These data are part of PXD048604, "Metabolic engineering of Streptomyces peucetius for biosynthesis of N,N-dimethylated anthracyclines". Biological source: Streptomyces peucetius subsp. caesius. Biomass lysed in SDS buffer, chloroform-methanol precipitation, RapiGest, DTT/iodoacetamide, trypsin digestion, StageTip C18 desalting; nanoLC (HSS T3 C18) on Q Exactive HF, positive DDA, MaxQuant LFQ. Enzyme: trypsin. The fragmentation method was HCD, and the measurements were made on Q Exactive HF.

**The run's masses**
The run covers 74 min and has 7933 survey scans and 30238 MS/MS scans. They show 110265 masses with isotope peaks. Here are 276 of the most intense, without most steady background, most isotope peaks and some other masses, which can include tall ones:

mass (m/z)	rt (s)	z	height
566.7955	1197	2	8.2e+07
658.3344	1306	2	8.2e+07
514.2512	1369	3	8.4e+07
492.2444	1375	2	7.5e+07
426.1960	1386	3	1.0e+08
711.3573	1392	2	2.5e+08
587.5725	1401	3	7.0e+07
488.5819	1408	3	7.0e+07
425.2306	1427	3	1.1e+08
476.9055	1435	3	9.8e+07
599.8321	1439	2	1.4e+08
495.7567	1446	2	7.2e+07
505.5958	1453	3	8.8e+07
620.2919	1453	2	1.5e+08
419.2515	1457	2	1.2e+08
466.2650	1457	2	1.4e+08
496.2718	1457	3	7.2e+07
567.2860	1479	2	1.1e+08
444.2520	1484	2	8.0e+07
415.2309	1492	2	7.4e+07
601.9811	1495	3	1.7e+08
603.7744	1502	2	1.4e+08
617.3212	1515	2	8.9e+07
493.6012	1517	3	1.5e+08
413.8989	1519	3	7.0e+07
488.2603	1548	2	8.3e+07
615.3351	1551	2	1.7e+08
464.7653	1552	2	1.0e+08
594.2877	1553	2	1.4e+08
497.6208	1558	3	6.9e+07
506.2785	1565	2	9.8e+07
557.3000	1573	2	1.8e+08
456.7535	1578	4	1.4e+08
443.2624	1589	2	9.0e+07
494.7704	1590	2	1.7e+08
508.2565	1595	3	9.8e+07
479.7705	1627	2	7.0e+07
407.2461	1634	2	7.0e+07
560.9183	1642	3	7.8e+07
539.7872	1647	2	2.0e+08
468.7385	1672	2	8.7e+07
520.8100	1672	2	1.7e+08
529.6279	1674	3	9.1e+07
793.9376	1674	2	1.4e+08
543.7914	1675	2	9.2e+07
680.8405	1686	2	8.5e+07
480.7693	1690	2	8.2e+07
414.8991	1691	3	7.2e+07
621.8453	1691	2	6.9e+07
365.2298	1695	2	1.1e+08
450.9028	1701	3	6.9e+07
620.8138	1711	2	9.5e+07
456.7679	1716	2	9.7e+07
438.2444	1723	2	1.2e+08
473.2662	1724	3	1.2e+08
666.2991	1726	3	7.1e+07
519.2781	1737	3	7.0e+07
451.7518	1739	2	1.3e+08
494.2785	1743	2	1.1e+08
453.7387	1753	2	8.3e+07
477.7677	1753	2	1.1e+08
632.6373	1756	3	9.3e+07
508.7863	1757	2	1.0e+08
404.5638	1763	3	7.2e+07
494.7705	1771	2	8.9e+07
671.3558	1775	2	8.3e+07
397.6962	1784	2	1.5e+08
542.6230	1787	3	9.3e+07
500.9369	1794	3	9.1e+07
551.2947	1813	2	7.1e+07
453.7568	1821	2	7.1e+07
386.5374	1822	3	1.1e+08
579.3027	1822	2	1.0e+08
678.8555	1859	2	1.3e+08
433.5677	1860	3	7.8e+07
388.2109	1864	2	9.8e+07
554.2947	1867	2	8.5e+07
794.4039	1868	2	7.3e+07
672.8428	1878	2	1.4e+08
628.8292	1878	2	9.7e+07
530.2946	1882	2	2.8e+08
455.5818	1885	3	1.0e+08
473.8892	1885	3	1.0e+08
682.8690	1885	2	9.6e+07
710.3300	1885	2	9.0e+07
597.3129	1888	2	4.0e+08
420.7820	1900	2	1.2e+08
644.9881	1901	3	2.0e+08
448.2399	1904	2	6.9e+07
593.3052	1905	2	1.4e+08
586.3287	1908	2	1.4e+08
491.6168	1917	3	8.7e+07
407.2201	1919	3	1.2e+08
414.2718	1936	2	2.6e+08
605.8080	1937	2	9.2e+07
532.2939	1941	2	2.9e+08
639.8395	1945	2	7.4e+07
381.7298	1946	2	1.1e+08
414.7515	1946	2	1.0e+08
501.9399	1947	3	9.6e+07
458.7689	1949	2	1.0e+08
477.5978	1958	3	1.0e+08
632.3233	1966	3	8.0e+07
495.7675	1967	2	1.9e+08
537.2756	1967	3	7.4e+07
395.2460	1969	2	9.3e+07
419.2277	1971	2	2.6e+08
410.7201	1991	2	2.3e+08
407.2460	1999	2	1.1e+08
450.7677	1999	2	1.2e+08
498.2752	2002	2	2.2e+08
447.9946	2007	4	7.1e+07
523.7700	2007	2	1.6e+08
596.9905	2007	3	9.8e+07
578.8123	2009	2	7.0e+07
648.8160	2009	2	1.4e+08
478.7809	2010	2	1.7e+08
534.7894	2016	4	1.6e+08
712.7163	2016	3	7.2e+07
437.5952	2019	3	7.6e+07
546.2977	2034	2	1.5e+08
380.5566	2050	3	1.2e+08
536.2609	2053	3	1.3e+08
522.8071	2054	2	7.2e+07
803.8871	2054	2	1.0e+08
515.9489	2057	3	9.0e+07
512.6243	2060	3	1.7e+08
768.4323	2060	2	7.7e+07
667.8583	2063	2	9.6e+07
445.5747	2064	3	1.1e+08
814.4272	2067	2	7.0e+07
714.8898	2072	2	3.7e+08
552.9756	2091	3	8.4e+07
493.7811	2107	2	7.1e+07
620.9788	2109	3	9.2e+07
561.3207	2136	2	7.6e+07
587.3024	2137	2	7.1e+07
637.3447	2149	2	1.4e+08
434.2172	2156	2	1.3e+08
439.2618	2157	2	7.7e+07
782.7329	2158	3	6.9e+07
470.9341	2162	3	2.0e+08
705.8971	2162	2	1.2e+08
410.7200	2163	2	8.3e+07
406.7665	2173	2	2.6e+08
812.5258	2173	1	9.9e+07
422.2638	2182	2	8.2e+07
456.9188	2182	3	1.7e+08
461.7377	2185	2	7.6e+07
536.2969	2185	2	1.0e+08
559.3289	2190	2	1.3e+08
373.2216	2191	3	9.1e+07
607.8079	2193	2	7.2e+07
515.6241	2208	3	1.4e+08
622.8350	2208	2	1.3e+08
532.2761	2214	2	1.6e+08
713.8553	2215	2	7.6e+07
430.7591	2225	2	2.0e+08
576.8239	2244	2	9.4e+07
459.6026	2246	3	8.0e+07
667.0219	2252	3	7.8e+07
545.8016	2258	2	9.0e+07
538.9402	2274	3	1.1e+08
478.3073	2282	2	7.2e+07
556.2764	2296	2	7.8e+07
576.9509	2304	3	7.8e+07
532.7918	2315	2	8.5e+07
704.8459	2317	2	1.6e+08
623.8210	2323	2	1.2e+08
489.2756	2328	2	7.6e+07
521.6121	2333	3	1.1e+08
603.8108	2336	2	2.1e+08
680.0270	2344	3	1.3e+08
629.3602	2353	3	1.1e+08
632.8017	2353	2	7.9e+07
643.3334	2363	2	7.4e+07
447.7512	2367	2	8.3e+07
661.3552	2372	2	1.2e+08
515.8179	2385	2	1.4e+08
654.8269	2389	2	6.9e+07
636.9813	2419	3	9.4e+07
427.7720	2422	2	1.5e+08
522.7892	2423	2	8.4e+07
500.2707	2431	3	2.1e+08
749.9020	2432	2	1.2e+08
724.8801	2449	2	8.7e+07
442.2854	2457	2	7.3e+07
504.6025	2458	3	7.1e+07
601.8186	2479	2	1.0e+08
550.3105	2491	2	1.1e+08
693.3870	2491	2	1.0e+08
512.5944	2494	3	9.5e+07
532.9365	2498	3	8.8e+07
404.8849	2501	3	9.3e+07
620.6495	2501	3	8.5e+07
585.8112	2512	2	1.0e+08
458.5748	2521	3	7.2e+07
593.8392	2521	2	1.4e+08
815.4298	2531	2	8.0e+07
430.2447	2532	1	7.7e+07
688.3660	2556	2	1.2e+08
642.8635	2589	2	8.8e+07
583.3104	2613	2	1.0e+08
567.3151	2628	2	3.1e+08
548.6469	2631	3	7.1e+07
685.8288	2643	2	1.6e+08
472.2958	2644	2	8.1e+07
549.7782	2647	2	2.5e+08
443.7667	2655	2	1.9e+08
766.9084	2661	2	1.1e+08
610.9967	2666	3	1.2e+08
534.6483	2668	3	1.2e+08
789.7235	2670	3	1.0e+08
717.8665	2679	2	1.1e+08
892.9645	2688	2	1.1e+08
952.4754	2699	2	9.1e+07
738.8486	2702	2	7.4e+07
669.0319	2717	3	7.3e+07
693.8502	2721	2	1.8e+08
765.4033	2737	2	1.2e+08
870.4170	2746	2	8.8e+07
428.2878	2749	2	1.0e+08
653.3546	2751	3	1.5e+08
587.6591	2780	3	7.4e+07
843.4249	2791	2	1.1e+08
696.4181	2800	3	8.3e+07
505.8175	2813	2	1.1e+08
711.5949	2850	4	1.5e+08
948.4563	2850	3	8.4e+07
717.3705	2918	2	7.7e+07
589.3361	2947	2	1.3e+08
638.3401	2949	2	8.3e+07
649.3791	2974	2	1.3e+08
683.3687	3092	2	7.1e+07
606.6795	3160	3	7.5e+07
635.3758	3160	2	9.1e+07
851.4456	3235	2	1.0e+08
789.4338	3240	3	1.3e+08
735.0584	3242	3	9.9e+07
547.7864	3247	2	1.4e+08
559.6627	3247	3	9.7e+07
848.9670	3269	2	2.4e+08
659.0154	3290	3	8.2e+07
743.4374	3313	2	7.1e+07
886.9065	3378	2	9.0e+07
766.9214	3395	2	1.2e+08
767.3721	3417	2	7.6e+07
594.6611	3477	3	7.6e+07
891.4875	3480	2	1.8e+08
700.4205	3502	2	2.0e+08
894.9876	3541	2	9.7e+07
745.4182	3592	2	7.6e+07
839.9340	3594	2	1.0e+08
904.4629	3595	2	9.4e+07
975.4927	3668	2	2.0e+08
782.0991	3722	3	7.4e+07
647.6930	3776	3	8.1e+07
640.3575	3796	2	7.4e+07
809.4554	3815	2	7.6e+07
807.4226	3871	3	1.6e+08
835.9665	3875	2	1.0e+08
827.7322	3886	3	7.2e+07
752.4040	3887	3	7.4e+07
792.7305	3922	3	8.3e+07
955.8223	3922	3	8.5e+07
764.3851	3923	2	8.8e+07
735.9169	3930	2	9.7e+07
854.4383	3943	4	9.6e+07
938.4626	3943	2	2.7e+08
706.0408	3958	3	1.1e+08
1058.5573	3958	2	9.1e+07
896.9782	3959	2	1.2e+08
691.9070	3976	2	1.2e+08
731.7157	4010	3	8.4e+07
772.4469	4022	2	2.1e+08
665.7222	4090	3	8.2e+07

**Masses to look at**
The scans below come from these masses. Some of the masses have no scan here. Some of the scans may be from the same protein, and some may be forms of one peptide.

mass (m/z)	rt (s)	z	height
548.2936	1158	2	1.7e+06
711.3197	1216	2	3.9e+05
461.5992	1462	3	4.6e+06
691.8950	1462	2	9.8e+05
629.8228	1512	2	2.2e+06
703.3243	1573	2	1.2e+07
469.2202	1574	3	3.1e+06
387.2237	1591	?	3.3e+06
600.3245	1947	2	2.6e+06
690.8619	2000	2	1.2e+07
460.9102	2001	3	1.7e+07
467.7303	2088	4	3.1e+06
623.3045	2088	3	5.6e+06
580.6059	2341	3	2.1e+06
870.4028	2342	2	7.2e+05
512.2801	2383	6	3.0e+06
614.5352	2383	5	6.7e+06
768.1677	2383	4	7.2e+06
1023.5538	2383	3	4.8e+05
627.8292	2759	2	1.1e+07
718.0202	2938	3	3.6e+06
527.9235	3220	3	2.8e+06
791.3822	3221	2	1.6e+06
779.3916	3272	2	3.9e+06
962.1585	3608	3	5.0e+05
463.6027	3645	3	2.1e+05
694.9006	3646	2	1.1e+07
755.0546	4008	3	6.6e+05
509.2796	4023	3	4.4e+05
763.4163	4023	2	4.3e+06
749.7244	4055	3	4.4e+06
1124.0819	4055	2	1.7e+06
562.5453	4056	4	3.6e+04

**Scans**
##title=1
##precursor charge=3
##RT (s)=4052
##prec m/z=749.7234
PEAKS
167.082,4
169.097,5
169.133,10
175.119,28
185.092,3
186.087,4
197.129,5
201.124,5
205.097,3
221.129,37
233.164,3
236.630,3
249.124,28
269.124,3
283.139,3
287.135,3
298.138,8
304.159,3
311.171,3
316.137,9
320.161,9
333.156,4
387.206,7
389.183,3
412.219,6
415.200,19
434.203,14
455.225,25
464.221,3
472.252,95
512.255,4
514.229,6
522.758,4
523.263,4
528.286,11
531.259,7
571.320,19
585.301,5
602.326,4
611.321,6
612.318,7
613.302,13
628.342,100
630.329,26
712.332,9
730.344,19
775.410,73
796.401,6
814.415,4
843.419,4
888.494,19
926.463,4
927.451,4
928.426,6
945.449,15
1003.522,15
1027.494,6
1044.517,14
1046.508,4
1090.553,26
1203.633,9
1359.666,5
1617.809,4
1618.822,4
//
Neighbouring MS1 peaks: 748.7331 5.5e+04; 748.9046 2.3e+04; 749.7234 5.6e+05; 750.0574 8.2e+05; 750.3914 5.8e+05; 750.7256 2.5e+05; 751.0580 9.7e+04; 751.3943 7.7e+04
Rank 1: TFANPVPSMVISDLFGVPAER
Match confidence: confident
Could also be: none close
From: Putative cytochrome P450 (cyp7863, Q70AS3)
Fragment annotation: 628.34 (y6); 472.25 (y4); 775.41 (y7); 221.13 (a2); 175.12 (y1); 249.12 (b2); 1090.55 (y10); 630.33 (b6); 455.23 (y4-NH3); 888.49 (y8); 571.32 (y5); 415.20 (internal-VPSM); 945.45 (b9); 1003.52 (y9); 434.20 (b4); 1044.52 (b10); 613.30 (b6-NH3); 528.29 (internal-PSMVI); 169.13 (internal-PV-CO); 1203.63 (y11); 320.16 (b3); 298.14 (internal-PAE); 612.32 (b6-H2O); 531.26 (b5); 1027.49 (b10-NH3); 928.43 (b9-NH3); 514.23 (b5-NH3); 611.32 (y6-NH3); 796.40 (b8-H2O); 1359.67 (b13); 201.12 (internal-IS); 197.13 (internal-PV); 169.10 (internal-PA); 927.45 (b9-H2O); 814.42 (b8); 333.16 (internal-FAN); 602.33 (y11²⁺); 512.26 (internal-PVPSM); 186.09 (internal-AN); 167.08 (internal-PS-H2O); 311.17 (internal-NPV); 287.14 (y2-NH3); 185.09 (internal-PS); 205.10 (internal-FG); 283.14 (internal-ANP); 304.16 (y2); 236.63 (y4²⁺)

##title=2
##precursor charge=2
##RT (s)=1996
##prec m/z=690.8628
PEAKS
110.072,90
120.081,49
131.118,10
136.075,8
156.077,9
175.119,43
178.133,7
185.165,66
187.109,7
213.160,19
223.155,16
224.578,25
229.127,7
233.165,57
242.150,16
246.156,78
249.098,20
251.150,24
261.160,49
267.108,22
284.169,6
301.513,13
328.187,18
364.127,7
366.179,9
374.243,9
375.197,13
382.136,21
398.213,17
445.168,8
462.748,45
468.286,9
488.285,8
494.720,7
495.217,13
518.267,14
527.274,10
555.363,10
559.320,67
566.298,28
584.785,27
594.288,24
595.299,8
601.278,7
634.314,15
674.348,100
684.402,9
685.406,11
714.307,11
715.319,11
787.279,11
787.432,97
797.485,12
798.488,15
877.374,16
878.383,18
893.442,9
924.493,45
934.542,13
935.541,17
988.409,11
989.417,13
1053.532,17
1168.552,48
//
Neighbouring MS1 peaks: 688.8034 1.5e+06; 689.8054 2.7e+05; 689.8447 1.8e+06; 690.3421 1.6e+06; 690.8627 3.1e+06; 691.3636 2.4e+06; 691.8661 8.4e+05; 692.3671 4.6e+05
Rank 1: IVDEHLDAIEAR
Match confidence: confident
Could also be: none close
From: Putative cytochrome P450 (cyp7863, Q70AS3)
Fragment annotation: 674.35 (y6); 787.43 (y7); 110.07 (imm(H)); 246.16 (y2); 559.32 (y5); 185.17 (a2); 1168.55 (y10); 462.75 (y8²⁺); 924.49 (y8); 175.12 (y1); 584.79 (y10²⁺); 251.15 (internal-HL); 594.29 (b5); 267.11 (internal-EH); 382.14 (internal-DEH); 249.10 (internal-EH-H2O); 213.16 (b2); 328.19 (b3); 1053.53 (y9); 223.16 (internal-HL-CO); 634.31 (y11²⁺); 518.27 (y9-H2O²⁺); 495.22 (internal-DEHL); 375.20 (y3); 527.27 (y9²⁺); 893.44 (b8); 366.18 (internal-HLD); 488.29 (y4); 364.13 (internal-DEH-H2O); 229.13 (y2-NH3)

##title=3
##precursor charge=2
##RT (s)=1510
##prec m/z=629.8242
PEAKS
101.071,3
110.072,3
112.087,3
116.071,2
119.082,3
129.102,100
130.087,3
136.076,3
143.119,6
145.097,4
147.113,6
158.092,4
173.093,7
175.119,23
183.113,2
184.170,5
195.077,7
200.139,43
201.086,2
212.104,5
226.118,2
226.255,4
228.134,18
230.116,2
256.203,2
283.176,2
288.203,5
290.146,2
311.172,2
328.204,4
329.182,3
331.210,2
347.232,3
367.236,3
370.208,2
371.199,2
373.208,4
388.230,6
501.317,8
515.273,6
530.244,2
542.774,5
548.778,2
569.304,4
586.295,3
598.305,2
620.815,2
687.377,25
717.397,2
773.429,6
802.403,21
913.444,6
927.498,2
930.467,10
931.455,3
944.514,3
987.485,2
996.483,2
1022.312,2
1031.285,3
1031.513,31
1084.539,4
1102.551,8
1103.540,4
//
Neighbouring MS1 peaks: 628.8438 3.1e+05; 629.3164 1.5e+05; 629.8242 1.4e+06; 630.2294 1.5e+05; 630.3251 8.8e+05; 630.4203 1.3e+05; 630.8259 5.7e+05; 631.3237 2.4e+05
Rank 1: [+57.0215]-VATQDGEIGGVR
Match confidence: probable
Could also be: none close
From: Putative cytochrome P450 (cyp7863, Q70AS3)
Fragment annotation: 129.10 (a1); 200.14 (a2); 1031.51 (y10); 687.38 (y7); 175.12 (y1); 802.40 (y8); 228.13 (b2); 930.47 (y9); 501.32 (y5); 1102.55 (y11); 173.09 (internal-AT); 913.44 (y9-NH3); 388.23 (y4); 542.77 (y11-H2O²⁺); 145.10 (internal-AT-CO); 1084.54 (b11); 158.09 (y1-NH3); 101.07 (imm(Q)); 112.09 (imm(R-NH3)); 329.18 (b3); 311.17 (b3-H2O); 371.20 (y4-NH3); 620.82 (precursor-H2O²⁺); 331.21 (y3)

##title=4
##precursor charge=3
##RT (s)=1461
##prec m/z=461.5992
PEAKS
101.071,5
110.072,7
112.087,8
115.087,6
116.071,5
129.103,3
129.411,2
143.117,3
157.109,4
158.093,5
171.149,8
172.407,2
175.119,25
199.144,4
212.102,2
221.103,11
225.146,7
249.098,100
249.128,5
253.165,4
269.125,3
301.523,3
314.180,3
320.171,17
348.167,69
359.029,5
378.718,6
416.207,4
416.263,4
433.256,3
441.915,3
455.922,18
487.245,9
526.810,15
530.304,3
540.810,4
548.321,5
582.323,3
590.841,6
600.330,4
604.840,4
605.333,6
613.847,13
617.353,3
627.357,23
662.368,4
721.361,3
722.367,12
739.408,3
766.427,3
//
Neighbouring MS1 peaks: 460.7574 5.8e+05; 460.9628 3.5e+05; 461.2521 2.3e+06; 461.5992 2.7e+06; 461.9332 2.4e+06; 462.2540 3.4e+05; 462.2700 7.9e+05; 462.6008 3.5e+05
Rank 1: RMQALRPNIQR
Match confidence: confident
Could also be: none close
From: Putative cytochrome P450 (cyp7863, Q70AS3)
Fragment annotation: 175.12 (y1); 627.36 (y5); 455.92 (precursor-NH3³⁺); 613.85 (y10²⁺); 487.25 (b4); 112.09 (imm(R-NH3)); 378.72 (b6²⁺); 605.33 (y10-NH3²⁺); 548.32 (y9²⁺); 101.07 (imm(Q)); 158.09 (y1-NH3); 600.33 (b5); 416.21 (b3); 540.81 (b9²⁺); 604.84 (b10²⁺); 157.11 (y1-H2O); 416.26 (y3); 530.30 (y4); 739.41 (b6-NH3); 582.32 (b5-H2O); 766.43 (y6-NH3); 314.18 (y5²⁺)

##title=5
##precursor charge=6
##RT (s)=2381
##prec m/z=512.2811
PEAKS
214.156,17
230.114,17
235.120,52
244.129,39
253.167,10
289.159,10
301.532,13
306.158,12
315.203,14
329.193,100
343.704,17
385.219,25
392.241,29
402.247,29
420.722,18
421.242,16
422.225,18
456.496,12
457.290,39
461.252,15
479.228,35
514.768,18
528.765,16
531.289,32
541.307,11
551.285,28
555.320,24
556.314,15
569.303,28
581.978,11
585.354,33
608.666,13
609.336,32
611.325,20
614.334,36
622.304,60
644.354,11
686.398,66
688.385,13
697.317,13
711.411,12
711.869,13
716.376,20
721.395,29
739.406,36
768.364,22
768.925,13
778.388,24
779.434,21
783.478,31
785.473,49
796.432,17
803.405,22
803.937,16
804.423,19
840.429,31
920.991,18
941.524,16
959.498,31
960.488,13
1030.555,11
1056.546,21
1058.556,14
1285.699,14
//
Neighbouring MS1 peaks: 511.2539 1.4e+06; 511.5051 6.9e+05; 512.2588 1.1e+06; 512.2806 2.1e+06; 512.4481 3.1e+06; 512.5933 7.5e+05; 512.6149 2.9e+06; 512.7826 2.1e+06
Rank 1: AVLRDPSFSVGVPHALHTQDGVVTQKPGR
Match confidence: probable
Could also be: none close
From: Putative cytochrome P450 (cyp7863, Q70AS3)
Fragment annotation: 329.19 (y3); 686.40 (y6); 785.47 (y7); 457.29 (y4); 244.13 (internal-SVG); 614.33 (y17³⁺); 739.41 (b7); 585.35 (y5); 721.40 (b7-H2O); 385.22 (internal-LRD); 555.32 (b5); 920.99 (y17²⁺); 343.70 (y6²⁺); 803.94 (y15²⁺); 1285.70 (y12); 711.87 (y13²⁺); 306.16 (internal-PHA); 581.98 (y16³⁺)

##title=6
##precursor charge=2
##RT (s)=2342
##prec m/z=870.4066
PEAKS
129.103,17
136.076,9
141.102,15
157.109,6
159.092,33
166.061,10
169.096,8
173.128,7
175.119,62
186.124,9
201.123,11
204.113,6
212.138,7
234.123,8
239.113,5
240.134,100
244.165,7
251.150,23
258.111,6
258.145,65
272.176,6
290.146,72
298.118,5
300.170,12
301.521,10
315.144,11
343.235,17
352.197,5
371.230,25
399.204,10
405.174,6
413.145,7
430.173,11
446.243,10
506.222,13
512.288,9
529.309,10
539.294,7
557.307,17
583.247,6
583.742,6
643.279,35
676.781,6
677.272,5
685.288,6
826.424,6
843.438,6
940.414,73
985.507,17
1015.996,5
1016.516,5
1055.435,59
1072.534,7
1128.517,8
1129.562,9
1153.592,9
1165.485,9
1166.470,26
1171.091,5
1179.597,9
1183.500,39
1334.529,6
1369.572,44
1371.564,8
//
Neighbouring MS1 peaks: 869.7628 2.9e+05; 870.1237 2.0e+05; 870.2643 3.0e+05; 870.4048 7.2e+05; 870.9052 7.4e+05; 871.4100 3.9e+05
Rank 1: GSLLWQDAPEHTDDR
Match confidence: confident
Could also be: none close
From: Putative cytochrome P450 (cyp7863, Q70AS3)
Fragment annotation: 240.13 (b3-H2O); 940.41 (y8); 290.15 (y2); 258.15 (b3); 175.12 (y1); 1055.44 (y9); 1369.57 (y11); 1183.50 (y10); 643.28 (y5); 159.09 (imm(W)); 1166.47 (y10-NH3); 371.23 (b4); 557.31 (b5); 343.24 (a4); 141.10 (internal-AP-CO); 506.22 (y4); 300.17 (internal-LW); 201.12 (internal-SL); 315.14 (internal-WQ); 430.17 (internal-WQD); 1165.49 (y10-H2O); 169.10 (internal-AP); 173.13 (internal-SL-CO); 539.29 (b5-H2O); 405.17 (y3); 583.74 (y10-NH3²⁺); 272.18 (internal-LW-CO); 676.78 (y11-NH3²⁺); 157.11 (y1-H2O); 685.29 (y11²⁺); 583.25 (y10-H2O²⁺); 239.11 (internal-HT)

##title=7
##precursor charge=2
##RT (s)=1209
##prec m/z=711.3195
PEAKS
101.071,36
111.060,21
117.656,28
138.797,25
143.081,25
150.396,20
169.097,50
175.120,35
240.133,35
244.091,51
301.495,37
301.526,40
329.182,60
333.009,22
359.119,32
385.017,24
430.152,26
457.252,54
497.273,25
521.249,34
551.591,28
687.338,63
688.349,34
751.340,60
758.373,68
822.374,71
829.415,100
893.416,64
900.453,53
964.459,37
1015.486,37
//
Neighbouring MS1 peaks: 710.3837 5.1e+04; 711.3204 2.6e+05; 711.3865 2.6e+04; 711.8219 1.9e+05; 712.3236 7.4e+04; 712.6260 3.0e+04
Rank 1: VDQDAAATEAAGM[+15.9949]R
Match confidence: probable
Could also be: none close
From: Putative cytochrome P450 (cyp7863, Q70AS3)
Fragment annotation: 829.42 (y9-CH4SO); 822.37 (y8); 893.42 (y9); 687.34 (y7-CH4SO); 751.34 (y7); 457.25 (y5-CH4SO); 900.45 (y10-CH4SO); 964.46 (y10); 1015.49 (y11-CH4SO); 101.07 (imm(Q)); 175.12 (y1); 521.25 (y5); 359.12 (internal-DQD)

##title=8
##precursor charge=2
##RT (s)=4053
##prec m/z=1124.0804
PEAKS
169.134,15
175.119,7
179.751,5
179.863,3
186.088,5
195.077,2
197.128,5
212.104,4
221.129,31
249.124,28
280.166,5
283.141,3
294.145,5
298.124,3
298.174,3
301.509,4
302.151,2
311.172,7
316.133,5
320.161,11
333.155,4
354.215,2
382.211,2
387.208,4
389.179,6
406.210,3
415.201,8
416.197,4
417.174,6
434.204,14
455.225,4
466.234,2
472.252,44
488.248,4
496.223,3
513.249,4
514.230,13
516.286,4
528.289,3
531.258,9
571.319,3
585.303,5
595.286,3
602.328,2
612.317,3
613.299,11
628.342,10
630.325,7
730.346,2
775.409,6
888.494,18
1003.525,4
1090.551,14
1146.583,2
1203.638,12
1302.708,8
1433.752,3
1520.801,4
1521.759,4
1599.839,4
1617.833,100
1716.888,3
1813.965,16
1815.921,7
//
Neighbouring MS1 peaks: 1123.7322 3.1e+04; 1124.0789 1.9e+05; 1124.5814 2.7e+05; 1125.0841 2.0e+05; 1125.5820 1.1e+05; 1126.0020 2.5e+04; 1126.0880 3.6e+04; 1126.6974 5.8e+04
Same neutral mass as scan 1, in a different charge state and at about the same time. Shared peaks include that scan's y5, y6, y7, y8, y9, y10, y11 and y11²⁺.
Rank 1: TFANPVPSMVISDLFGVPAER
Match confidence: confident
Could also be: none close
From: Putative cytochrome P450 (cyp7863, Q70AS3)
Fragment annotation: 1617.83 (y15); 472.25 (y4); 221.13 (a2); 249.12 (b2); 888.49 (y8); 1813.97 (y17); 169.13 (internal-PV-CO); 434.20 (b4); 1090.55 (y10); 514.23 (b5-NH3); 1203.64 (y11); 320.16 (b3); 613.30 (b6-NH3); 628.34 (y6); 531.26 (b5); 415.20 (internal-VPSM); 1302.71 (y12); 311.17 (internal-NPV); 630.33 (b6); 175.12 (y1); 775.41 (y7); 417.17 (b4-NH3); 316.13 (internal-PSM); 186.09 (internal-AN); 197.13 (internal-PV); 416.20 (b4-H2O); 455.23 (y4-NH3); 1003.53 (y9); 212.10 (internal-NP); 333.16 (internal-FAN); 513.25 (b5-H2O); 612.32 (b6-H2O); 528.29 (internal-PSMVI); 283.14 (internal-ANP); 1716.89 (y16); 1433.75 (y13); 571.32 (y5); 406.21 (a4); 298.12 (internal-PSM-H2O); 302.15 (b3-H2O); 602.33 (y11²⁺); 382.21 (internal-ANPV)

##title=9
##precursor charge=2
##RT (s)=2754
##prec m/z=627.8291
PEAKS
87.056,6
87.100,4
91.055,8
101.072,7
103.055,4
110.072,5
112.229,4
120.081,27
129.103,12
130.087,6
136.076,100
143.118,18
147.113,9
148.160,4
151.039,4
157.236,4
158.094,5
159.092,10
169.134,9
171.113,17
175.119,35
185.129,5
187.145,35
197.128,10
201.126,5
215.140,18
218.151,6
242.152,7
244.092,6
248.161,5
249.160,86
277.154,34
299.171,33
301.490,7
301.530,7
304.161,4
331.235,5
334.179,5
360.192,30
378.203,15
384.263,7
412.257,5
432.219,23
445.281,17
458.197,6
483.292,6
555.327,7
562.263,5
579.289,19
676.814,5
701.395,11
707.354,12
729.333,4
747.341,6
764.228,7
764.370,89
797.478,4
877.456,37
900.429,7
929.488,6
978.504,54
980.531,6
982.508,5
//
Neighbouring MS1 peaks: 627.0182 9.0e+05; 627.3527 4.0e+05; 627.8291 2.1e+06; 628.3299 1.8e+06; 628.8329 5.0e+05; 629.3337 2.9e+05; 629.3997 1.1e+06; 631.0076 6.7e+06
Rank 1: YLTIGQFGAER
Match confidence: confident
Could also be: none close
From: Putative cytochrome P450 (cyp7863, Q70AS3)
Fragment annotation: 136.08 (imm(Y)); 764.37 (y7); 249.16 (a2); 978.50 (y9); 877.46 (y8); 175.12 (y1); 187.15 (internal-LT-CO); 277.15 (b2); 299.17 (internal-IGQ); 360.19 (b3-H2O); 120.08 (imm(F)); 432.22 (y4); 579.29 (y5); 215.14 (internal-LT); 143.12 (internal-IG-CO); 171.11 (internal-IG); 378.20 (b3); 707.35 (y6); 197.13 (internal-LT-H2O); 101.07 (imm(Q)); 747.34 (y7-NH3); 158.09 (y1-NH3); 562.26 (y5-NH3); 304.16 (y2)

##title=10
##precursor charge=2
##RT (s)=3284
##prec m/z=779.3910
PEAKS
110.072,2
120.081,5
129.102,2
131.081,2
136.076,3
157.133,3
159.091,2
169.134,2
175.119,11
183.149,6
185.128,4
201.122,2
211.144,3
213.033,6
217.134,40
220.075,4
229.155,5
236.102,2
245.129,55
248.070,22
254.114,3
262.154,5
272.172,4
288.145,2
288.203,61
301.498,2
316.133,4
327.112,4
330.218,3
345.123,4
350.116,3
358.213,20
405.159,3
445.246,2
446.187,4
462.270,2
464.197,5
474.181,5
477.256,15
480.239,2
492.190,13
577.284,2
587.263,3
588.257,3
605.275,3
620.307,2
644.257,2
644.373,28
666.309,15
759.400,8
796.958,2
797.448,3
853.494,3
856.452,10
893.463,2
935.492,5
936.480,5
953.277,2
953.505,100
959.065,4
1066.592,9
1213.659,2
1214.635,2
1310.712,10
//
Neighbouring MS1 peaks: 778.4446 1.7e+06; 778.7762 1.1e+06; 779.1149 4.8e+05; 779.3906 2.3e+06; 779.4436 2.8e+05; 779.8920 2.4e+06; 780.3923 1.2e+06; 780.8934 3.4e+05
Rank 1: SC[+57.0215]PFLPPDGIADIR
Match confidence: confident
Could also be: none close
From: Putative cytochrome P450 (cyp7863, Q70AS3)
Fragment annotation: 953.51 (y9); 288.20 (y2); 245.13 (internal-PF); 217.13 (internal-PF-CO); 644.37 (y6); 248.07 (b2); 358.21 (internal-PFL); 477.26 (y9²⁺); 492.19 (b4); 175.12 (y1); 1310.71 (y12); 856.45 (y8); 1066.59 (y10); 759.40 (y7); 183.15 (internal-LP-CO); 474.18 (b4-H2O); 120.08 (imm(F)); 464.20 (a4); 935.49 (y9-H2O); 936.48 (y9-NH3); 345.12 (b3); 220.08 (a2); 327.11 (b3-H2O); 185.13 (internal-IA); 605.28 (b5); 157.13 (internal-IA-CO); 405.16 (internal-C[+57.0215]PF); 587.26 (b5-H2O); 211.14 (internal-LP); 577.28 (a5); 1213.66 (y11)

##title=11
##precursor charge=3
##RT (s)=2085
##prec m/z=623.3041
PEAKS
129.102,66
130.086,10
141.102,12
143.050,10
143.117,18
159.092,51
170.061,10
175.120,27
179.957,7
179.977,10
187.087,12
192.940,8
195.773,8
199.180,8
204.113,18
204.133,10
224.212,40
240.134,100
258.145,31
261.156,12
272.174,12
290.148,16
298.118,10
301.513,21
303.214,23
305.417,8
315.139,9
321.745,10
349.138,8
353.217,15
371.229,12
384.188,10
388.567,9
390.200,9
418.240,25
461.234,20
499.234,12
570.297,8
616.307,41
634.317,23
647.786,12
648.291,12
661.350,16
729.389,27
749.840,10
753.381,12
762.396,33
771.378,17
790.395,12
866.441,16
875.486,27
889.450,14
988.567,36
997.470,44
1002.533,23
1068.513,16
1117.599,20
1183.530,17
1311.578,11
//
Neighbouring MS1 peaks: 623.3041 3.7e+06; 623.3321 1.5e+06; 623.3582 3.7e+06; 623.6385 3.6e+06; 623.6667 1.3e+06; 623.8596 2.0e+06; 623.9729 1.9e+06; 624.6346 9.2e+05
Compared with scan 6, this peptide measures about 128.09 Da heavier. Recurring here: that scan's b3 and b4. Shifted by that mass: scan 6's y1 to 303.21 (y2 here), y2 to 418.24 (y3 here), y4 to 634.32 (y5 here), y5 to 771.38 (y6 here), y8 to 1068.51 (y9 here).
Rank 1: GSLLWQDAPEHTDDRK
Match confidence: confident
Could also be: none close
From: Putative cytochrome P450 (cyp7863, Q70AS3)
Fragment annotation: 240.13 (b3-H2O); 129.10 (y1-H2O); 159.09 (imm(W)); 997.47 (y8); 616.31 (y5-H2O); 258.15 (b3); 418.24 (y3); 303.21 (y2); 634.32 (y5); 771.38 (y6); 1183.53 (y10); 1068.51 (y9); 353.22 (b4-H2O); 648.29 (y11-NH3²⁺ M+1); 647.79 (y11-NH3²⁺); 499.23 (y8²⁺); 371.23 (b4); 130.09 (y1-NH3)
Probable second peptide in the scan: KELLTSIAEGGK (2+), giving 204.13 (y2); 261.16 (y3); 390.20 (y4); 461.23 (y5); 661.35 (y7); 762.40 (y8); 875.49 (y9); 988.57 (y10)

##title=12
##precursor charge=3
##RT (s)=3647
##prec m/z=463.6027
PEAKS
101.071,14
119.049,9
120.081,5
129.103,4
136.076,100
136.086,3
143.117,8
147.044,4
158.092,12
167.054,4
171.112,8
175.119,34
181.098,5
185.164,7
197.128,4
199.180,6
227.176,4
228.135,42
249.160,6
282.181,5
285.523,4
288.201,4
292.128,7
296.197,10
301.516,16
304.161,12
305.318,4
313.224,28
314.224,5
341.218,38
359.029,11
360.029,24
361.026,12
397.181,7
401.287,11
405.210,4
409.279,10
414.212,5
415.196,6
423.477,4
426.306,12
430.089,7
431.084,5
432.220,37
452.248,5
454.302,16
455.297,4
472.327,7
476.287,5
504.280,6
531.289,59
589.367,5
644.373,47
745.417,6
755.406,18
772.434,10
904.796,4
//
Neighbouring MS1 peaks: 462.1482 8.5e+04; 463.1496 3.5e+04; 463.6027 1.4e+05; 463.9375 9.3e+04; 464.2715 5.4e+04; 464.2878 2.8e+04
Rank 1: LGGLLYQLVQER
Match confidence: confident
Could also be: none close
From: Putative cytochrome P450 (cyp7863, Q70AS3)
Fragment annotation: 136.08 (imm(Y)); 531.29 (y4); 644.37 (y5); 228.14 (b3); 341.22 (b4); 432.22 (y3); 175.12 (y1); 313.22 (a4); 755.41 (y6-NH3); 454.30 (b5); 101.07 (imm(Q)); 158.09 (y1-NH3); 304.16 (y2); 426.31 (a5); 772.43 (y6); 171.11 (b2); 143.12 (a2); 292.13 (internal-YQ); 504.28 (internal-YQLV); 415.20 (y3-NH3); 745.42 (b7); 199.18 (internal-LL-CO); 414.21 (y3-H2O); 227.18 (internal-LL); 405.21 (internal-LYQ)

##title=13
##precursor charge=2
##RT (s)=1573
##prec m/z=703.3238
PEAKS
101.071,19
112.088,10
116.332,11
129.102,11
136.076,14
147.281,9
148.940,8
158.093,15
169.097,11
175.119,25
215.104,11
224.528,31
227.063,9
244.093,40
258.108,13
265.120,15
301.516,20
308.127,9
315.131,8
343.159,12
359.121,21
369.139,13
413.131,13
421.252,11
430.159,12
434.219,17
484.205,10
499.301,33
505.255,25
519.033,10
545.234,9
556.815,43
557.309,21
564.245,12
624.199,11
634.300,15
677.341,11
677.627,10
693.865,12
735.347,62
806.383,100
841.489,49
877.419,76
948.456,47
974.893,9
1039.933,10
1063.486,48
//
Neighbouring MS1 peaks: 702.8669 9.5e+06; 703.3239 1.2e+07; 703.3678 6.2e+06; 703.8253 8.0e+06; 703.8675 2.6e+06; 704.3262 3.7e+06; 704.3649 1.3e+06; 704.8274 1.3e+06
Relative to scan 7, the neutral mass is about 15.99 Da lighter. The peaks in common include that scan's y1. Moved by the same mass: that scan's y5 to 505.26, y7 to 735.35, y8 to 806.38, y9 to 877.42, y10 to 948.46.
Rank 1: VDQDAAATEAAGMR
Match confidence: confident
Could also be: none close
From: Putative cytochrome P450 (cyp7863, Q70AS3)
Fragment annotation: 806.38 (y8); 877.42 (y9); 735.35 (y7); 1063.49 (y11); 948.46 (y10); 244.09 (internal-DQ); 505.26 (y5); 175.12 (y1); 359.12 (internal-DQD); 101.07 (imm(Q)); 434.22 (y4); 158.09 (y1-NH3); 634.30 (y6); 258.11 (internal-DAA); 430.16 (internal-DQDA); 343.16 (b3); 215.10 (b2); 112.09 (imm(R-NH3)); 315.13 (internal-QDA)

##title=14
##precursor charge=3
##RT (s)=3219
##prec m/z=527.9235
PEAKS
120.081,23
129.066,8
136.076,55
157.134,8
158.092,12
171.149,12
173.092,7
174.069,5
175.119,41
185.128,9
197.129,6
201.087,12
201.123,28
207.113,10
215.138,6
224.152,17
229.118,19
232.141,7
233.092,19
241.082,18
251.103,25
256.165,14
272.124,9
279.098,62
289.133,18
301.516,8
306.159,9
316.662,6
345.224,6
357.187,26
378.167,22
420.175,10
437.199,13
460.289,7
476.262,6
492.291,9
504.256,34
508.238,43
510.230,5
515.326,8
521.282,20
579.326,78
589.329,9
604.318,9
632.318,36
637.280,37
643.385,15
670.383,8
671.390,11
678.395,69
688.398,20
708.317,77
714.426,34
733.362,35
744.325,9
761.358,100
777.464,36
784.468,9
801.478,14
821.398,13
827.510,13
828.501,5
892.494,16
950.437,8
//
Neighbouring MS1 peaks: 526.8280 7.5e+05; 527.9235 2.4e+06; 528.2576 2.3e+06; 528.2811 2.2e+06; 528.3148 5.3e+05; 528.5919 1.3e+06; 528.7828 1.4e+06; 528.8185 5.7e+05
Rank 1: RAEFQEIAEAMMR
Match confidence: confident
Could also be: none close
From: Putative cytochrome P450 (cyp7863, Q70AS3)
Fragment annotation: 761.36 (b6); 708.32 (y6); 508.24 (y4); 175.12 (y1); 637.28 (y5); 632.32 (b5); 733.36 (a6); 504.26 (b4); 357.19 (b3); 120.08 (imm(F)); 289.13 (y2-NH3); 437.20 (y3); 821.40 (y7); 158.09 (y1-NH3); 420.18 (y3-NH3); 272.12 (internal-AEA); 604.32 (a5); 306.16 (y2); 744.33 (b6-NH3); 950.44 (y8); 476.26 (a4); 316.66 (b5²⁺)
Probable second peptide in the scan: YDVVSFLGR (2+), giving 232.14 (y2); 279.10 (b2); 345.22 (y3); 378.17 (b3); 492.29 (y4); 579.33 (y5); 678.40 (y6); 777.46 (y7); 892.49 (y8)

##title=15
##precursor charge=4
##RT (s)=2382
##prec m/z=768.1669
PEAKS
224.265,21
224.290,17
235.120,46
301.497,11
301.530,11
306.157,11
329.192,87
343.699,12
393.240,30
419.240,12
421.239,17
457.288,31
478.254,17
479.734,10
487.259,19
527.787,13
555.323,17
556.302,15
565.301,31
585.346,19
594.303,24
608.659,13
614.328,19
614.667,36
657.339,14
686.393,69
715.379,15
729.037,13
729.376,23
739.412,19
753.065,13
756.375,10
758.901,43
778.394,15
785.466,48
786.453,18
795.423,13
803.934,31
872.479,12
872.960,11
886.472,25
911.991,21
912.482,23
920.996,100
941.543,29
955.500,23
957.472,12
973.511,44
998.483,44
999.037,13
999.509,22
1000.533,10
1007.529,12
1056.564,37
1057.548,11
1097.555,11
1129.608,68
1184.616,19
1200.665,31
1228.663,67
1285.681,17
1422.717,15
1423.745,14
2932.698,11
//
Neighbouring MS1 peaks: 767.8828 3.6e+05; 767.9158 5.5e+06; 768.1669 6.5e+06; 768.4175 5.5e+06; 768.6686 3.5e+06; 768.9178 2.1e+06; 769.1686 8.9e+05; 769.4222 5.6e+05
Rank 1: AVLRDPSFSVGVPHALHTQDGVVTQKPGR with an M+1 precursor
Match confidence: confident
Could also be: none close
From: Putative cytochrome P450 (cyp7863, Q70AS3)
Fragment annotation: 921.00 (y17²⁺); 329.19 (y3); 686.39 (y6); 1129.61 (b11); 1228.66 (b12); 785.47 (y7); 235.12 (internal-PH); 973.51 (b9); 758.90 (b15-NH3²⁺); 1056.56 (y10); 614.67 (y17³⁺ M+1); 1200.67 (a12); 803.93 (y15²⁺); 565.30 (b11²⁺); 457.29 (y4); 393.24 (y7²⁺); 941.54 (y9); 886.47 (b8); 912.48 (y17-NH3²⁺); 729.38 (b21³⁺ M+1); 955.50 (b9-H2O); 911.99 (y17-H2O²⁺); 739.41 (b7); 487.26 (b9²⁺); 614.33 (y17³⁺); 585.35 (y5); 1184.62 (y11); 478.25 (b9-H2O²⁺); 555.32 (b5); 1285.68 (y12); 556.30 (b11-H2O²⁺); 1422.72 (y13); 999.04 (y19²⁺); 729.04 (b21³⁺); 527.79 (b10-H2O²⁺); 795.42 (y15-NH3²⁺); 872.48 (y16²⁺); 343.70 (y6²⁺); 419.24 (internal-PHAL); 306.16 (internal-PHA)

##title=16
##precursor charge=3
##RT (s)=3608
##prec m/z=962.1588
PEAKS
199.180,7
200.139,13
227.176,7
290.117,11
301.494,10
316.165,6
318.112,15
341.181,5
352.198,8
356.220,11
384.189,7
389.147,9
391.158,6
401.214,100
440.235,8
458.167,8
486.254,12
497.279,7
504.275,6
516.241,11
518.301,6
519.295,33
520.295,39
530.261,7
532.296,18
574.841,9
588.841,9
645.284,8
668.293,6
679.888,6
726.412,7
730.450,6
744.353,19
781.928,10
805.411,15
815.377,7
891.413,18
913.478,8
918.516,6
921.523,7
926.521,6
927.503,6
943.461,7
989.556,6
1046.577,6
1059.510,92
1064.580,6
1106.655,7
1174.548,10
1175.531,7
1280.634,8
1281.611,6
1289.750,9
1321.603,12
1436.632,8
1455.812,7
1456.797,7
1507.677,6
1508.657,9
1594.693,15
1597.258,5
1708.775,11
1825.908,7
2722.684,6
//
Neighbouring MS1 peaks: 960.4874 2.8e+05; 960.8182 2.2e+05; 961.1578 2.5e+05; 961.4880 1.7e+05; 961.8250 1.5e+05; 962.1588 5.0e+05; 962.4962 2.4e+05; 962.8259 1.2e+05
Rank 1: IAKGEQVVTHLLSADFDPAFVEDPER with an M+1 precursor
Match confidence: confident
Could also be: none close
From: Putative cytochrome P450 (cyp7863, Q70AS3)
Fragment annotation: 401.21 (y3); 1059.51 (y9); 744.35 (y6); 891.41 (y7); 532.30 (b10²⁺); 1594.69 (y14); 200.14 (internal-AK); 1321.60 (y11); 516.24 (y4); 781.93 (b15²⁺); 1174.55 (y10); 588.84 (b11²⁺); 1289.75 (b12); 1436.63 (y12); 645.28 (y5); 352.20 (internal-THL); 530.26 (y9²⁺); 199.18 (internal-LL-CO); 227.18 (internal-LL); 384.19 (y3-NH3); 726.41 (b7); 1046.58 (b10-NH3); 679.89 (b13-H2O²⁺); 316.17 (internal-PAF); 926.52 (b9); 1507.68 (y13)

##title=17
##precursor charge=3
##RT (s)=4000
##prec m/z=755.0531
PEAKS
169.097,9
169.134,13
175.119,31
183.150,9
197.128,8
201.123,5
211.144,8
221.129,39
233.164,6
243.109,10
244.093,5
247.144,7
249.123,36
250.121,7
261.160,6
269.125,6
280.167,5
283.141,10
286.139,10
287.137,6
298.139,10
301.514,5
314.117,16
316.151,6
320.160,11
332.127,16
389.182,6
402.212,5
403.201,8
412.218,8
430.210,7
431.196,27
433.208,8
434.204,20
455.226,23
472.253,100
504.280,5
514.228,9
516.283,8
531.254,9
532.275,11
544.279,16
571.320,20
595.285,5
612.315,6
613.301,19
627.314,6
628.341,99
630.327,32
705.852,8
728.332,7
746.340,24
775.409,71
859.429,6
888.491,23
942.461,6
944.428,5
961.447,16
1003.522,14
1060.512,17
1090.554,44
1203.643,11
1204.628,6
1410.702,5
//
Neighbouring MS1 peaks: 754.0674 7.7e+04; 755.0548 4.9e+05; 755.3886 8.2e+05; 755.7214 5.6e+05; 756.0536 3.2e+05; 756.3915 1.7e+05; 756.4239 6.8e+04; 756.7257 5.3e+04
Compared with scan 1, this peptide measures about 15.99 Da heavier. Recurring here: that scan's y4, y5, y6, y7, y8, y9, y10 and y11. Moved by the same mass: that scan's b9 to 961.45, b10 to 1060.51.
Rank 1: TFANPVPSM[+15.9949]VISDLFGVPAER
Match confidence: confident
Could also be: none close
From: Putative cytochrome P450 (cyp7863, Q70AS3)
Fragment annotation: 472.25 (y4); 628.34 (y6); 775.41 (y7); 1090.55 (y10); 221.13 (a2); 249.12 (b2); 630.33 (b6); 175.12 (y1); 431.20 (internal-VPSM[+15.9949]); 888.49 (y8); 455.23 (y4-NH3); 571.32 (y5); 434.20 (b4); 613.30 (b6-NH3); 1060.51 (b10); 544.28 (internal-PSM[+15.9949]VI); 332.13 (internal-PSM[+15.9949]); 961.45 (b9); 314.12 (internal-PSM[+15.9949]-H2O); 1003.52 (y9); 169.13 (internal-PV-CO); 1203.64 (y11); 320.16 (b3); 283.14 (internal-ANP); 298.14 (internal-PAE); 531.25 (b5); 514.23 (b5-NH3); 169.10 (internal-PA); 197.13 (internal-PV); 433.21 (internal-DLFG); 430.21 (internal-FANP); 287.14 (y2-NH3); 261.16 (internal-LF); 233.16 (internal-LF-CO); 612.32 (b6-H2O); 316.15 (internal-ISD); 627.31 (internal-PVPSM[+15.9949]V); 201.12 (internal-IS); 944.43 (b9-NH3)

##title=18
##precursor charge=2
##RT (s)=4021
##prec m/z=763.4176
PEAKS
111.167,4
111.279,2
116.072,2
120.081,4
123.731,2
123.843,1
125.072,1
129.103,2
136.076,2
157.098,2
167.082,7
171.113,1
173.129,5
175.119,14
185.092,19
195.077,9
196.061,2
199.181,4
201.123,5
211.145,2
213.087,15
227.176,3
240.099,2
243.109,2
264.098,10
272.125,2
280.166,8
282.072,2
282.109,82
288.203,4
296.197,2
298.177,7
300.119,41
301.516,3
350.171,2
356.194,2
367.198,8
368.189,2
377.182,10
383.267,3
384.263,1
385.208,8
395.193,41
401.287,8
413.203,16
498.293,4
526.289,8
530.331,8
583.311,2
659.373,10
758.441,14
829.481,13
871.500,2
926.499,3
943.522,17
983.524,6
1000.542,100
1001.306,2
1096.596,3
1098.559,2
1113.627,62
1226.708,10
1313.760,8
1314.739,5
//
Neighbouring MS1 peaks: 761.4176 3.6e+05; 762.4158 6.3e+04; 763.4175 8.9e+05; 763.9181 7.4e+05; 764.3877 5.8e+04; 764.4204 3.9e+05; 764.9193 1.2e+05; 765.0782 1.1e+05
Rank 1: DPSLIGNAVEELLR
Match confidence: confident
Could also be: none close
From: Putative cytochrome P450 (cyp7863, Q70AS3)
Fragment annotation: 1000.54 (y9); 282.11 (b3-H2O); 1113.63 (y10); 395.19 (b4-H2O); 300.12 (b3); 185.09 (a2); 943.52 (y8); 413.20 (b4); 213.09 (b2); 758.44 (y6); 175.12 (y1); 829.48 (y7); 1226.71 (y11); 659.37 (y5); 195.08 (b2-H2O); 280.17 (internal-PSL-H2O); 401.29 (y3); 530.33 (y4); 526.29 (b5); 385.21 (a4); 298.18 (internal-PSL); 983.52 (y9-NH3); 173.13 (internal-SL-CO); 201.12 (internal-SL); 498.29 (a5); 288.20 (y2); 199.18 (internal-LI-CO); 1096.60 (y10-NH3); 227.18 (internal-LI); 926.50 (y8-NH3); 583.31 (b6); 272.13 (a3); 356.19 (internal-IGNA); 243.11 (internal-GNA); 384.26 (y3-NH3); 171.11 (internal-IG)

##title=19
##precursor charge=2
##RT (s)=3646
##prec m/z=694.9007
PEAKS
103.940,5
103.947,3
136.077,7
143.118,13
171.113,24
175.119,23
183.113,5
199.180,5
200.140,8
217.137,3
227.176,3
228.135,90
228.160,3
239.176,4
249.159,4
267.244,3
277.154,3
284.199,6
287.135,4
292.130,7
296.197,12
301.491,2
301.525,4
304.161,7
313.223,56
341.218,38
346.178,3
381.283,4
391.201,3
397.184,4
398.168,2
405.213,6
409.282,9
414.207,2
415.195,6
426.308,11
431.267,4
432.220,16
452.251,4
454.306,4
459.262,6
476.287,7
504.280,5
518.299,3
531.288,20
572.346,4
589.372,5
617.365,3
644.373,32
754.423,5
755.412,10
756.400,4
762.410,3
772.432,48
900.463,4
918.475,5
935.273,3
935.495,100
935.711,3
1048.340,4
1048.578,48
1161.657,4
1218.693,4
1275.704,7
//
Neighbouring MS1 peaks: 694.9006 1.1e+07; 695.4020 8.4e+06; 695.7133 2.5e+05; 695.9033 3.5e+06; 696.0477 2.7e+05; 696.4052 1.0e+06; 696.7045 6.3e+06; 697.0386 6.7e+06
The same neutral mass as scan 12, in a different charge state and at about the same time. Recurring here: scan 12's b4, b5, y1, y2, y3, y4, y5 and y6.
Rank 1: LGGLLYQLVQER
Match confidence: confident
Could also be: none close
From: Putative cytochrome P450 (cyp7863, Q70AS3)
Fragment annotation: 935.50 (y7); 228.14 (b3); 313.22 (a4); 772.43 (y6); 1048.58 (y8); 341.22 (b4); 644.37 (y5); 171.11 (b2); 175.12 (y1); 531.29 (y4); 432.22 (y3); 143.12 (a2); 426.31 (a5); 755.41 (y6-NH3); 200.14 (a3); 292.13 (internal-YQ); 304.16 (y2); 136.08 (imm(Y)); 1275.70 (y11); 284.20 (internal-GLL); 405.21 (internal-LYQ); 415.20 (y3-NH3); 199.18 (internal-LL-CO); 754.42 (y6-H2O); 589.37 (a6); 504.28 (internal-YQLV); 918.48 (y7-NH3); 249.16 (internal-LY-CO); 454.31 (b5); 1218.69 (y10); 287.14 (y2-NH3); 1161.66 (y9); 277.15 (internal-LY); 617.37 (b6); 227.18 (internal-LL); 518.30 (internal-LLYQ); 414.21 (y3-H2O)

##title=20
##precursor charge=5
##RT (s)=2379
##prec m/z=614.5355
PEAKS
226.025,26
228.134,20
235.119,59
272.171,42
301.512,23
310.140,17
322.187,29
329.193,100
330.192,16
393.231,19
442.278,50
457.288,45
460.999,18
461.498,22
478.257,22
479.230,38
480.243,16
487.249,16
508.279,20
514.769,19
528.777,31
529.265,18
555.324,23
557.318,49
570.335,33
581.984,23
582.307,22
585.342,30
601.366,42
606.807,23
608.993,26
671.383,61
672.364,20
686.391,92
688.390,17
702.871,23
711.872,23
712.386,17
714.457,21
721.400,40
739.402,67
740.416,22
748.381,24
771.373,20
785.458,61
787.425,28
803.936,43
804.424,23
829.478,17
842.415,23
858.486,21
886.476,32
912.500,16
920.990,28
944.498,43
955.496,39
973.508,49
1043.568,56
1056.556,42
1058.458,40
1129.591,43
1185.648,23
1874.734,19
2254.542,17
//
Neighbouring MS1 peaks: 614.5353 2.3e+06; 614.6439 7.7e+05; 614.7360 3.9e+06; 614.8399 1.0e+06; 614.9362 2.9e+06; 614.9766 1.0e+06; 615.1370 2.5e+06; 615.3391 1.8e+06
The same neutral mass as scan 5, in a different charge state and at about the same time. Recurring here: that scan's y4, y5, y6, y7, y13²⁺, y15²⁺, y16³⁺ and y17²⁺.
Rank 1: AVLRDPSFSVGVPHALHTQDGVVTQKPGR
Match confidence: confident
Could also be: none close
From: Putative cytochrome P450 (cyp7863, Q70AS3)
Fragment annotation: 329.19 (y3); 686.39 (y6); 739.40 (b7); 785.46 (y7); 973.51 (b9); 457.29 (y4); 803.94 (y15²⁺); 1129.59 (b11); 721.40 (b7-H2O); 955.50 (b9-H2O); 886.48 (b8); 585.34 (y5); 322.19 (internal-HAL); 920.99 (y17²⁺); 711.87 (y13²⁺); 702.87 (y13-H2O²⁺); 555.32 (b5); 581.98 (y16³⁺); 478.26 (b9-H2O²⁺); 858.49 (a8); 393.23 (y7²⁺)
Probable second peptide in the scan: TFHTGGVAGDDITQGLPR (3+), giving 272.17 (y2); 442.28 (y4); 570.34 (y5); 671.38 (y6); 771.37 (b8); 1058.46 (b11)

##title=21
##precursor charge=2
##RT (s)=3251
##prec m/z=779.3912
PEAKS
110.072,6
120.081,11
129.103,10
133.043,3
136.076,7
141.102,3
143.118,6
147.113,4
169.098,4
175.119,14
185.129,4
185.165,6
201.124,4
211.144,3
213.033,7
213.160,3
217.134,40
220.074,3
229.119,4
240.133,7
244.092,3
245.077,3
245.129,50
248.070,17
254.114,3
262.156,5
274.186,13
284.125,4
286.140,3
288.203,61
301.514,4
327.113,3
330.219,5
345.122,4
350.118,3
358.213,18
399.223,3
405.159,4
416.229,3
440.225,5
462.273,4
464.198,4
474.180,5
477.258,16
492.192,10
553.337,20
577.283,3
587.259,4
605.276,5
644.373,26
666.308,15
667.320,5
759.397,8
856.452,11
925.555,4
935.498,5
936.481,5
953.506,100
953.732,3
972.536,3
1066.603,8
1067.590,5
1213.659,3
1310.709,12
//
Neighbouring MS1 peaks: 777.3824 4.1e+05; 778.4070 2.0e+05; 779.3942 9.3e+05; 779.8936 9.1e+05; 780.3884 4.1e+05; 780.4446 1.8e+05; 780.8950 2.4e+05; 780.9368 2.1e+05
Same precursor as scan 10. Recurring here: scan 10's y2, y6, y7, y8, y9, y9²⁺, y11 and y12.
Rank 1: SC[+57.0215]PFLPPDGIADIR
Match confidence: confident
Could also be: none close
From: Putative cytochrome P450 (cyp7863, Q70AS3)
Fragment annotation: 953.51 (y9); 288.20 (y2); 245.13 (internal-PF); 217.13 (internal-PF-CO); 644.37 (y6); 358.21 (internal-PFL); 248.07 (b2); 477.26 (y9²⁺); 175.12 (y1); 1310.71 (y12); 120.08 (imm(F)); 856.45 (y8); 492.19 (b4); 759.40 (y7); 936.48 (y9-NH3); 935.50 (y9-H2O); 605.28 (b5); 474.18 (b4-H2O); 229.12 (internal-DI); 201.12 (internal-DI-CO); 464.20 (a4); 345.12 (b3); 405.16 (internal-C[+57.0215]PF); 185.13 (internal-IA); 587.26 (b5-H2O); 327.11 (b3-H2O); 220.07 (a2); 211.14 (internal-LP); 1213.66 (y11); 286.14 (internal-DGI); 133.04 (imm(C(cam))); 577.28 (a5)

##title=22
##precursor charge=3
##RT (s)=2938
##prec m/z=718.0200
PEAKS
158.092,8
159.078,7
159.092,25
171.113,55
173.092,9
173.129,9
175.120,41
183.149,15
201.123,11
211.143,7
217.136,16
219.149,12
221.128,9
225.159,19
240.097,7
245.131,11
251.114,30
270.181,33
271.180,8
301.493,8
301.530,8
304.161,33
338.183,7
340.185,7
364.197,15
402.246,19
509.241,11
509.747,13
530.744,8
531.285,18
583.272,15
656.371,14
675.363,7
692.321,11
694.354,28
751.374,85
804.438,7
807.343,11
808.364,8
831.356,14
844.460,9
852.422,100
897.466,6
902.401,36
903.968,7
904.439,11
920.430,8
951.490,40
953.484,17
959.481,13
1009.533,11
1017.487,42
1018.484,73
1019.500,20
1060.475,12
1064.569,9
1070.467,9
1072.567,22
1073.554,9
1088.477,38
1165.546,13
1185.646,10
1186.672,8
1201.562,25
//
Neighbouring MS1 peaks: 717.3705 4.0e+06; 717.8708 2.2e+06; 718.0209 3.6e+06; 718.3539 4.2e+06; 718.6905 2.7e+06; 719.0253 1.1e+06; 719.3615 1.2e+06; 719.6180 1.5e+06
Rank 1: ATFTSGHEAWLVTGYEQVR
Match confidence: confident
Could also be: none close
From: Putative cytochrome P450 (cyp7863, Q70AS3)
Fragment annotation: 852.42 (y7); 751.37 (y6); 175.12 (y1); 951.49 (y8); 1088.48 (b10); 902.40 (b9); 694.35 (y5); 159.09 (imm(W)); 1201.56 (b11); 402.25 (y3); 531.29 (y4); 831.36 (b8); 201.12 (internal-VT); 173.13 (internal-VT-CO); 173.09 (b2); 1070.47 (b10-H2O); 1064.57 (y9); 158.09 (y1-NH3); 159.08 (internal-TG)

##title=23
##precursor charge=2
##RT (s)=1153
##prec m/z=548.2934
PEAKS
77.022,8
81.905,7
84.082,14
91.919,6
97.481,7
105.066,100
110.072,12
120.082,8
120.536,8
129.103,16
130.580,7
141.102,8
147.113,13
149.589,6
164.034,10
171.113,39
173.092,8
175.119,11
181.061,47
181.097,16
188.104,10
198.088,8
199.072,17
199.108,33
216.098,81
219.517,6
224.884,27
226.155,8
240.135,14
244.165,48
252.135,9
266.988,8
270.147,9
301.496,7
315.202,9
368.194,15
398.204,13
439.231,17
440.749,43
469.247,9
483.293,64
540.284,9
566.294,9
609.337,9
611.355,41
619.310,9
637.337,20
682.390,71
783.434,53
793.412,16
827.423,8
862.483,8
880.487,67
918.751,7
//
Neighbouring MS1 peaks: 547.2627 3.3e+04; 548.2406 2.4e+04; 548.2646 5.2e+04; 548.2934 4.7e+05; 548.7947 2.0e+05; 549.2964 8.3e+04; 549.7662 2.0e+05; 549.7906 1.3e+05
Rank 1: SQPTAGAPAAPK
Match confidence: confident
Could also be: none close
From: Putative cytochrome P450 (cyp7863, Q70AS3)
Fragment annotation: 216.10 (b2); 682.39 (y8); 880.49 (y10); 483.29 (y5); 783.43 (y9); 244.17 (y2); 440.75 (y10²⁺); 611.36 (y7); 171.11 (internal-PT-CO); 199.11 (internal-PT); 199.07 (b2-NH3); 129.10 (y1-H2O); 181.10 (internal-PT-H2O); 240.14 (internal-APA); 84.08 (imm(K-NH3)); 147.11 (y1); 398.20 (internal-QPTA); 188.10 (a2); 315.20 (y3); 270.15 (internal-PTA); 252.14 (internal-PTA-H2O); 173.09 (internal-TA); 862.48 (y10-H2O); 198.09 (b2-H2O); 226.16 (y2-H2O)

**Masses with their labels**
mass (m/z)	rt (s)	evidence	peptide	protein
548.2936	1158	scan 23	SQPTAGAPAAPK	Putative cytochrome P450 (Q70AS3)
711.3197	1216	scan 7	VDQDAAATEAAGM[+15.9949]R	Putative cytochrome P450 (Q70AS3)
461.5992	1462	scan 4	RMQALRPNIQR	Putative cytochrome P450 (Q70AS3)
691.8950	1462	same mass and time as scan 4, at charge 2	RMQALRPNIQR	Putative cytochrome P450 (Q70AS3)
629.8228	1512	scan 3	[+57.0215]-VATQDGEIGGVR	Putative cytochrome P450 (Q70AS3)
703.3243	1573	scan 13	VDQDAAATEAAGMR	Putative cytochrome P450 (Q70AS3)
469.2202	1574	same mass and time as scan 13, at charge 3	VDQDAAATEAAGMR	Putative cytochrome P450 (Q70AS3)
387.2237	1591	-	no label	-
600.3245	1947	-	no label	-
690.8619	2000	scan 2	IVDEHLDAIEAR	Putative cytochrome P450 (Q70AS3)
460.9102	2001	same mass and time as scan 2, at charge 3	IVDEHLDAIEAR	Putative cytochrome P450 (Q70AS3)
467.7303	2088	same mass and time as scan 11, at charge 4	GSLLWQDAPEHTDDRK	Putative cytochrome P450 (Q70AS3)
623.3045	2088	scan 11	GSLLWQDAPEHTDDRK	Putative cytochrome P450 (Q70AS3)
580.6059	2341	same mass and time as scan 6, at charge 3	GSLLWQDAPEHTDDR	Putative cytochrome P450 (Q70AS3)
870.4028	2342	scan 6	GSLLWQDAPEHTDDR	Putative cytochrome P450 (Q70AS3)
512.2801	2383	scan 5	AVLRDPSFSVGVPHALHTQDGVVTQKPGR	Putative cytochrome P450 (Q70AS3)
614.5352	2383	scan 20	AVLRDPSFSVGVPHALHTQDGVVTQKPGR	Putative cytochrome P450 (Q70AS3)
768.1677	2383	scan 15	AVLRDPSFSVGVPHALHTQDGVVTQKPGR with an M+1 precursor	Putative cytochrome P450 (Q70AS3)
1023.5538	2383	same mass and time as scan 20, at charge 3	AVLRDPSFSVGVPHALHTQDGVVTQKPGR	Putative cytochrome P450 (Q70AS3)
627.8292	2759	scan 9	YLTIGQFGAER	Putative cytochrome P450 (Q70AS3)
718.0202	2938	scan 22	ATFTSGHEAWLVTGYEQVR	Putative cytochrome P450 (Q70AS3)
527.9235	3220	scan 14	RAEFQEIAEAMMR	Putative cytochrome P450 (Q70AS3)
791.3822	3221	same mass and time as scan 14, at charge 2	RAEFQEIAEAMMR	Putative cytochrome P450 (Q70AS3)
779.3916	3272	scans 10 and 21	SC[+57.0215]PFLPPDGIADIR	Putative cytochrome P450 (Q70AS3)
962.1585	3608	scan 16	IAKGEQVVTHLLSADFDPAFVEDPER with an M+1 precursor	Putative cytochrome P450 (Q70AS3)
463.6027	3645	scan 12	LGGLLYQLVQER	Putative cytochrome P450 (Q70AS3)
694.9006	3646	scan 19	LGGLLYQLVQER	Putative cytochrome P450 (Q70AS3)
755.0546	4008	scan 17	TFANPVPSM[+15.9949]VISDLFGVPAER	Putative cytochrome P450 (Q70AS3)
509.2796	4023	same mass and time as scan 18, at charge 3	DPSLIGNAVEELLR	Putative cytochrome P450 (Q70AS3)
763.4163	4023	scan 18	DPSLIGNAVEELLR	Putative cytochrome P450 (Q70AS3)
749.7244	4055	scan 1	TFANPVPSMVISDLFGVPAER	Putative cytochrome P450 (Q70AS3)
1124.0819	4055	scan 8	TFANPVPSMVISDLFGVPAER	Putative cytochrome P450 (Q70AS3)
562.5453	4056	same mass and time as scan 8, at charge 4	TFANPVPSMVISDLFGVPAER	Putative cytochrome P450 (Q70AS3)

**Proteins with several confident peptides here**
- Scans 1, 2, 3, 4, 5, 6, 7, 8, 9, 10, 11, 12, 13, 14, 15, 16, 17, 18, 19, 20, 21, 22 and 23: 16 peptides of Putative cytochrome P450 (cyp7863, Q70AS3). These scans cover residues 2-13, 16-29, 37-100, 110-132, 141-200 and 266-328 of its 399 residues.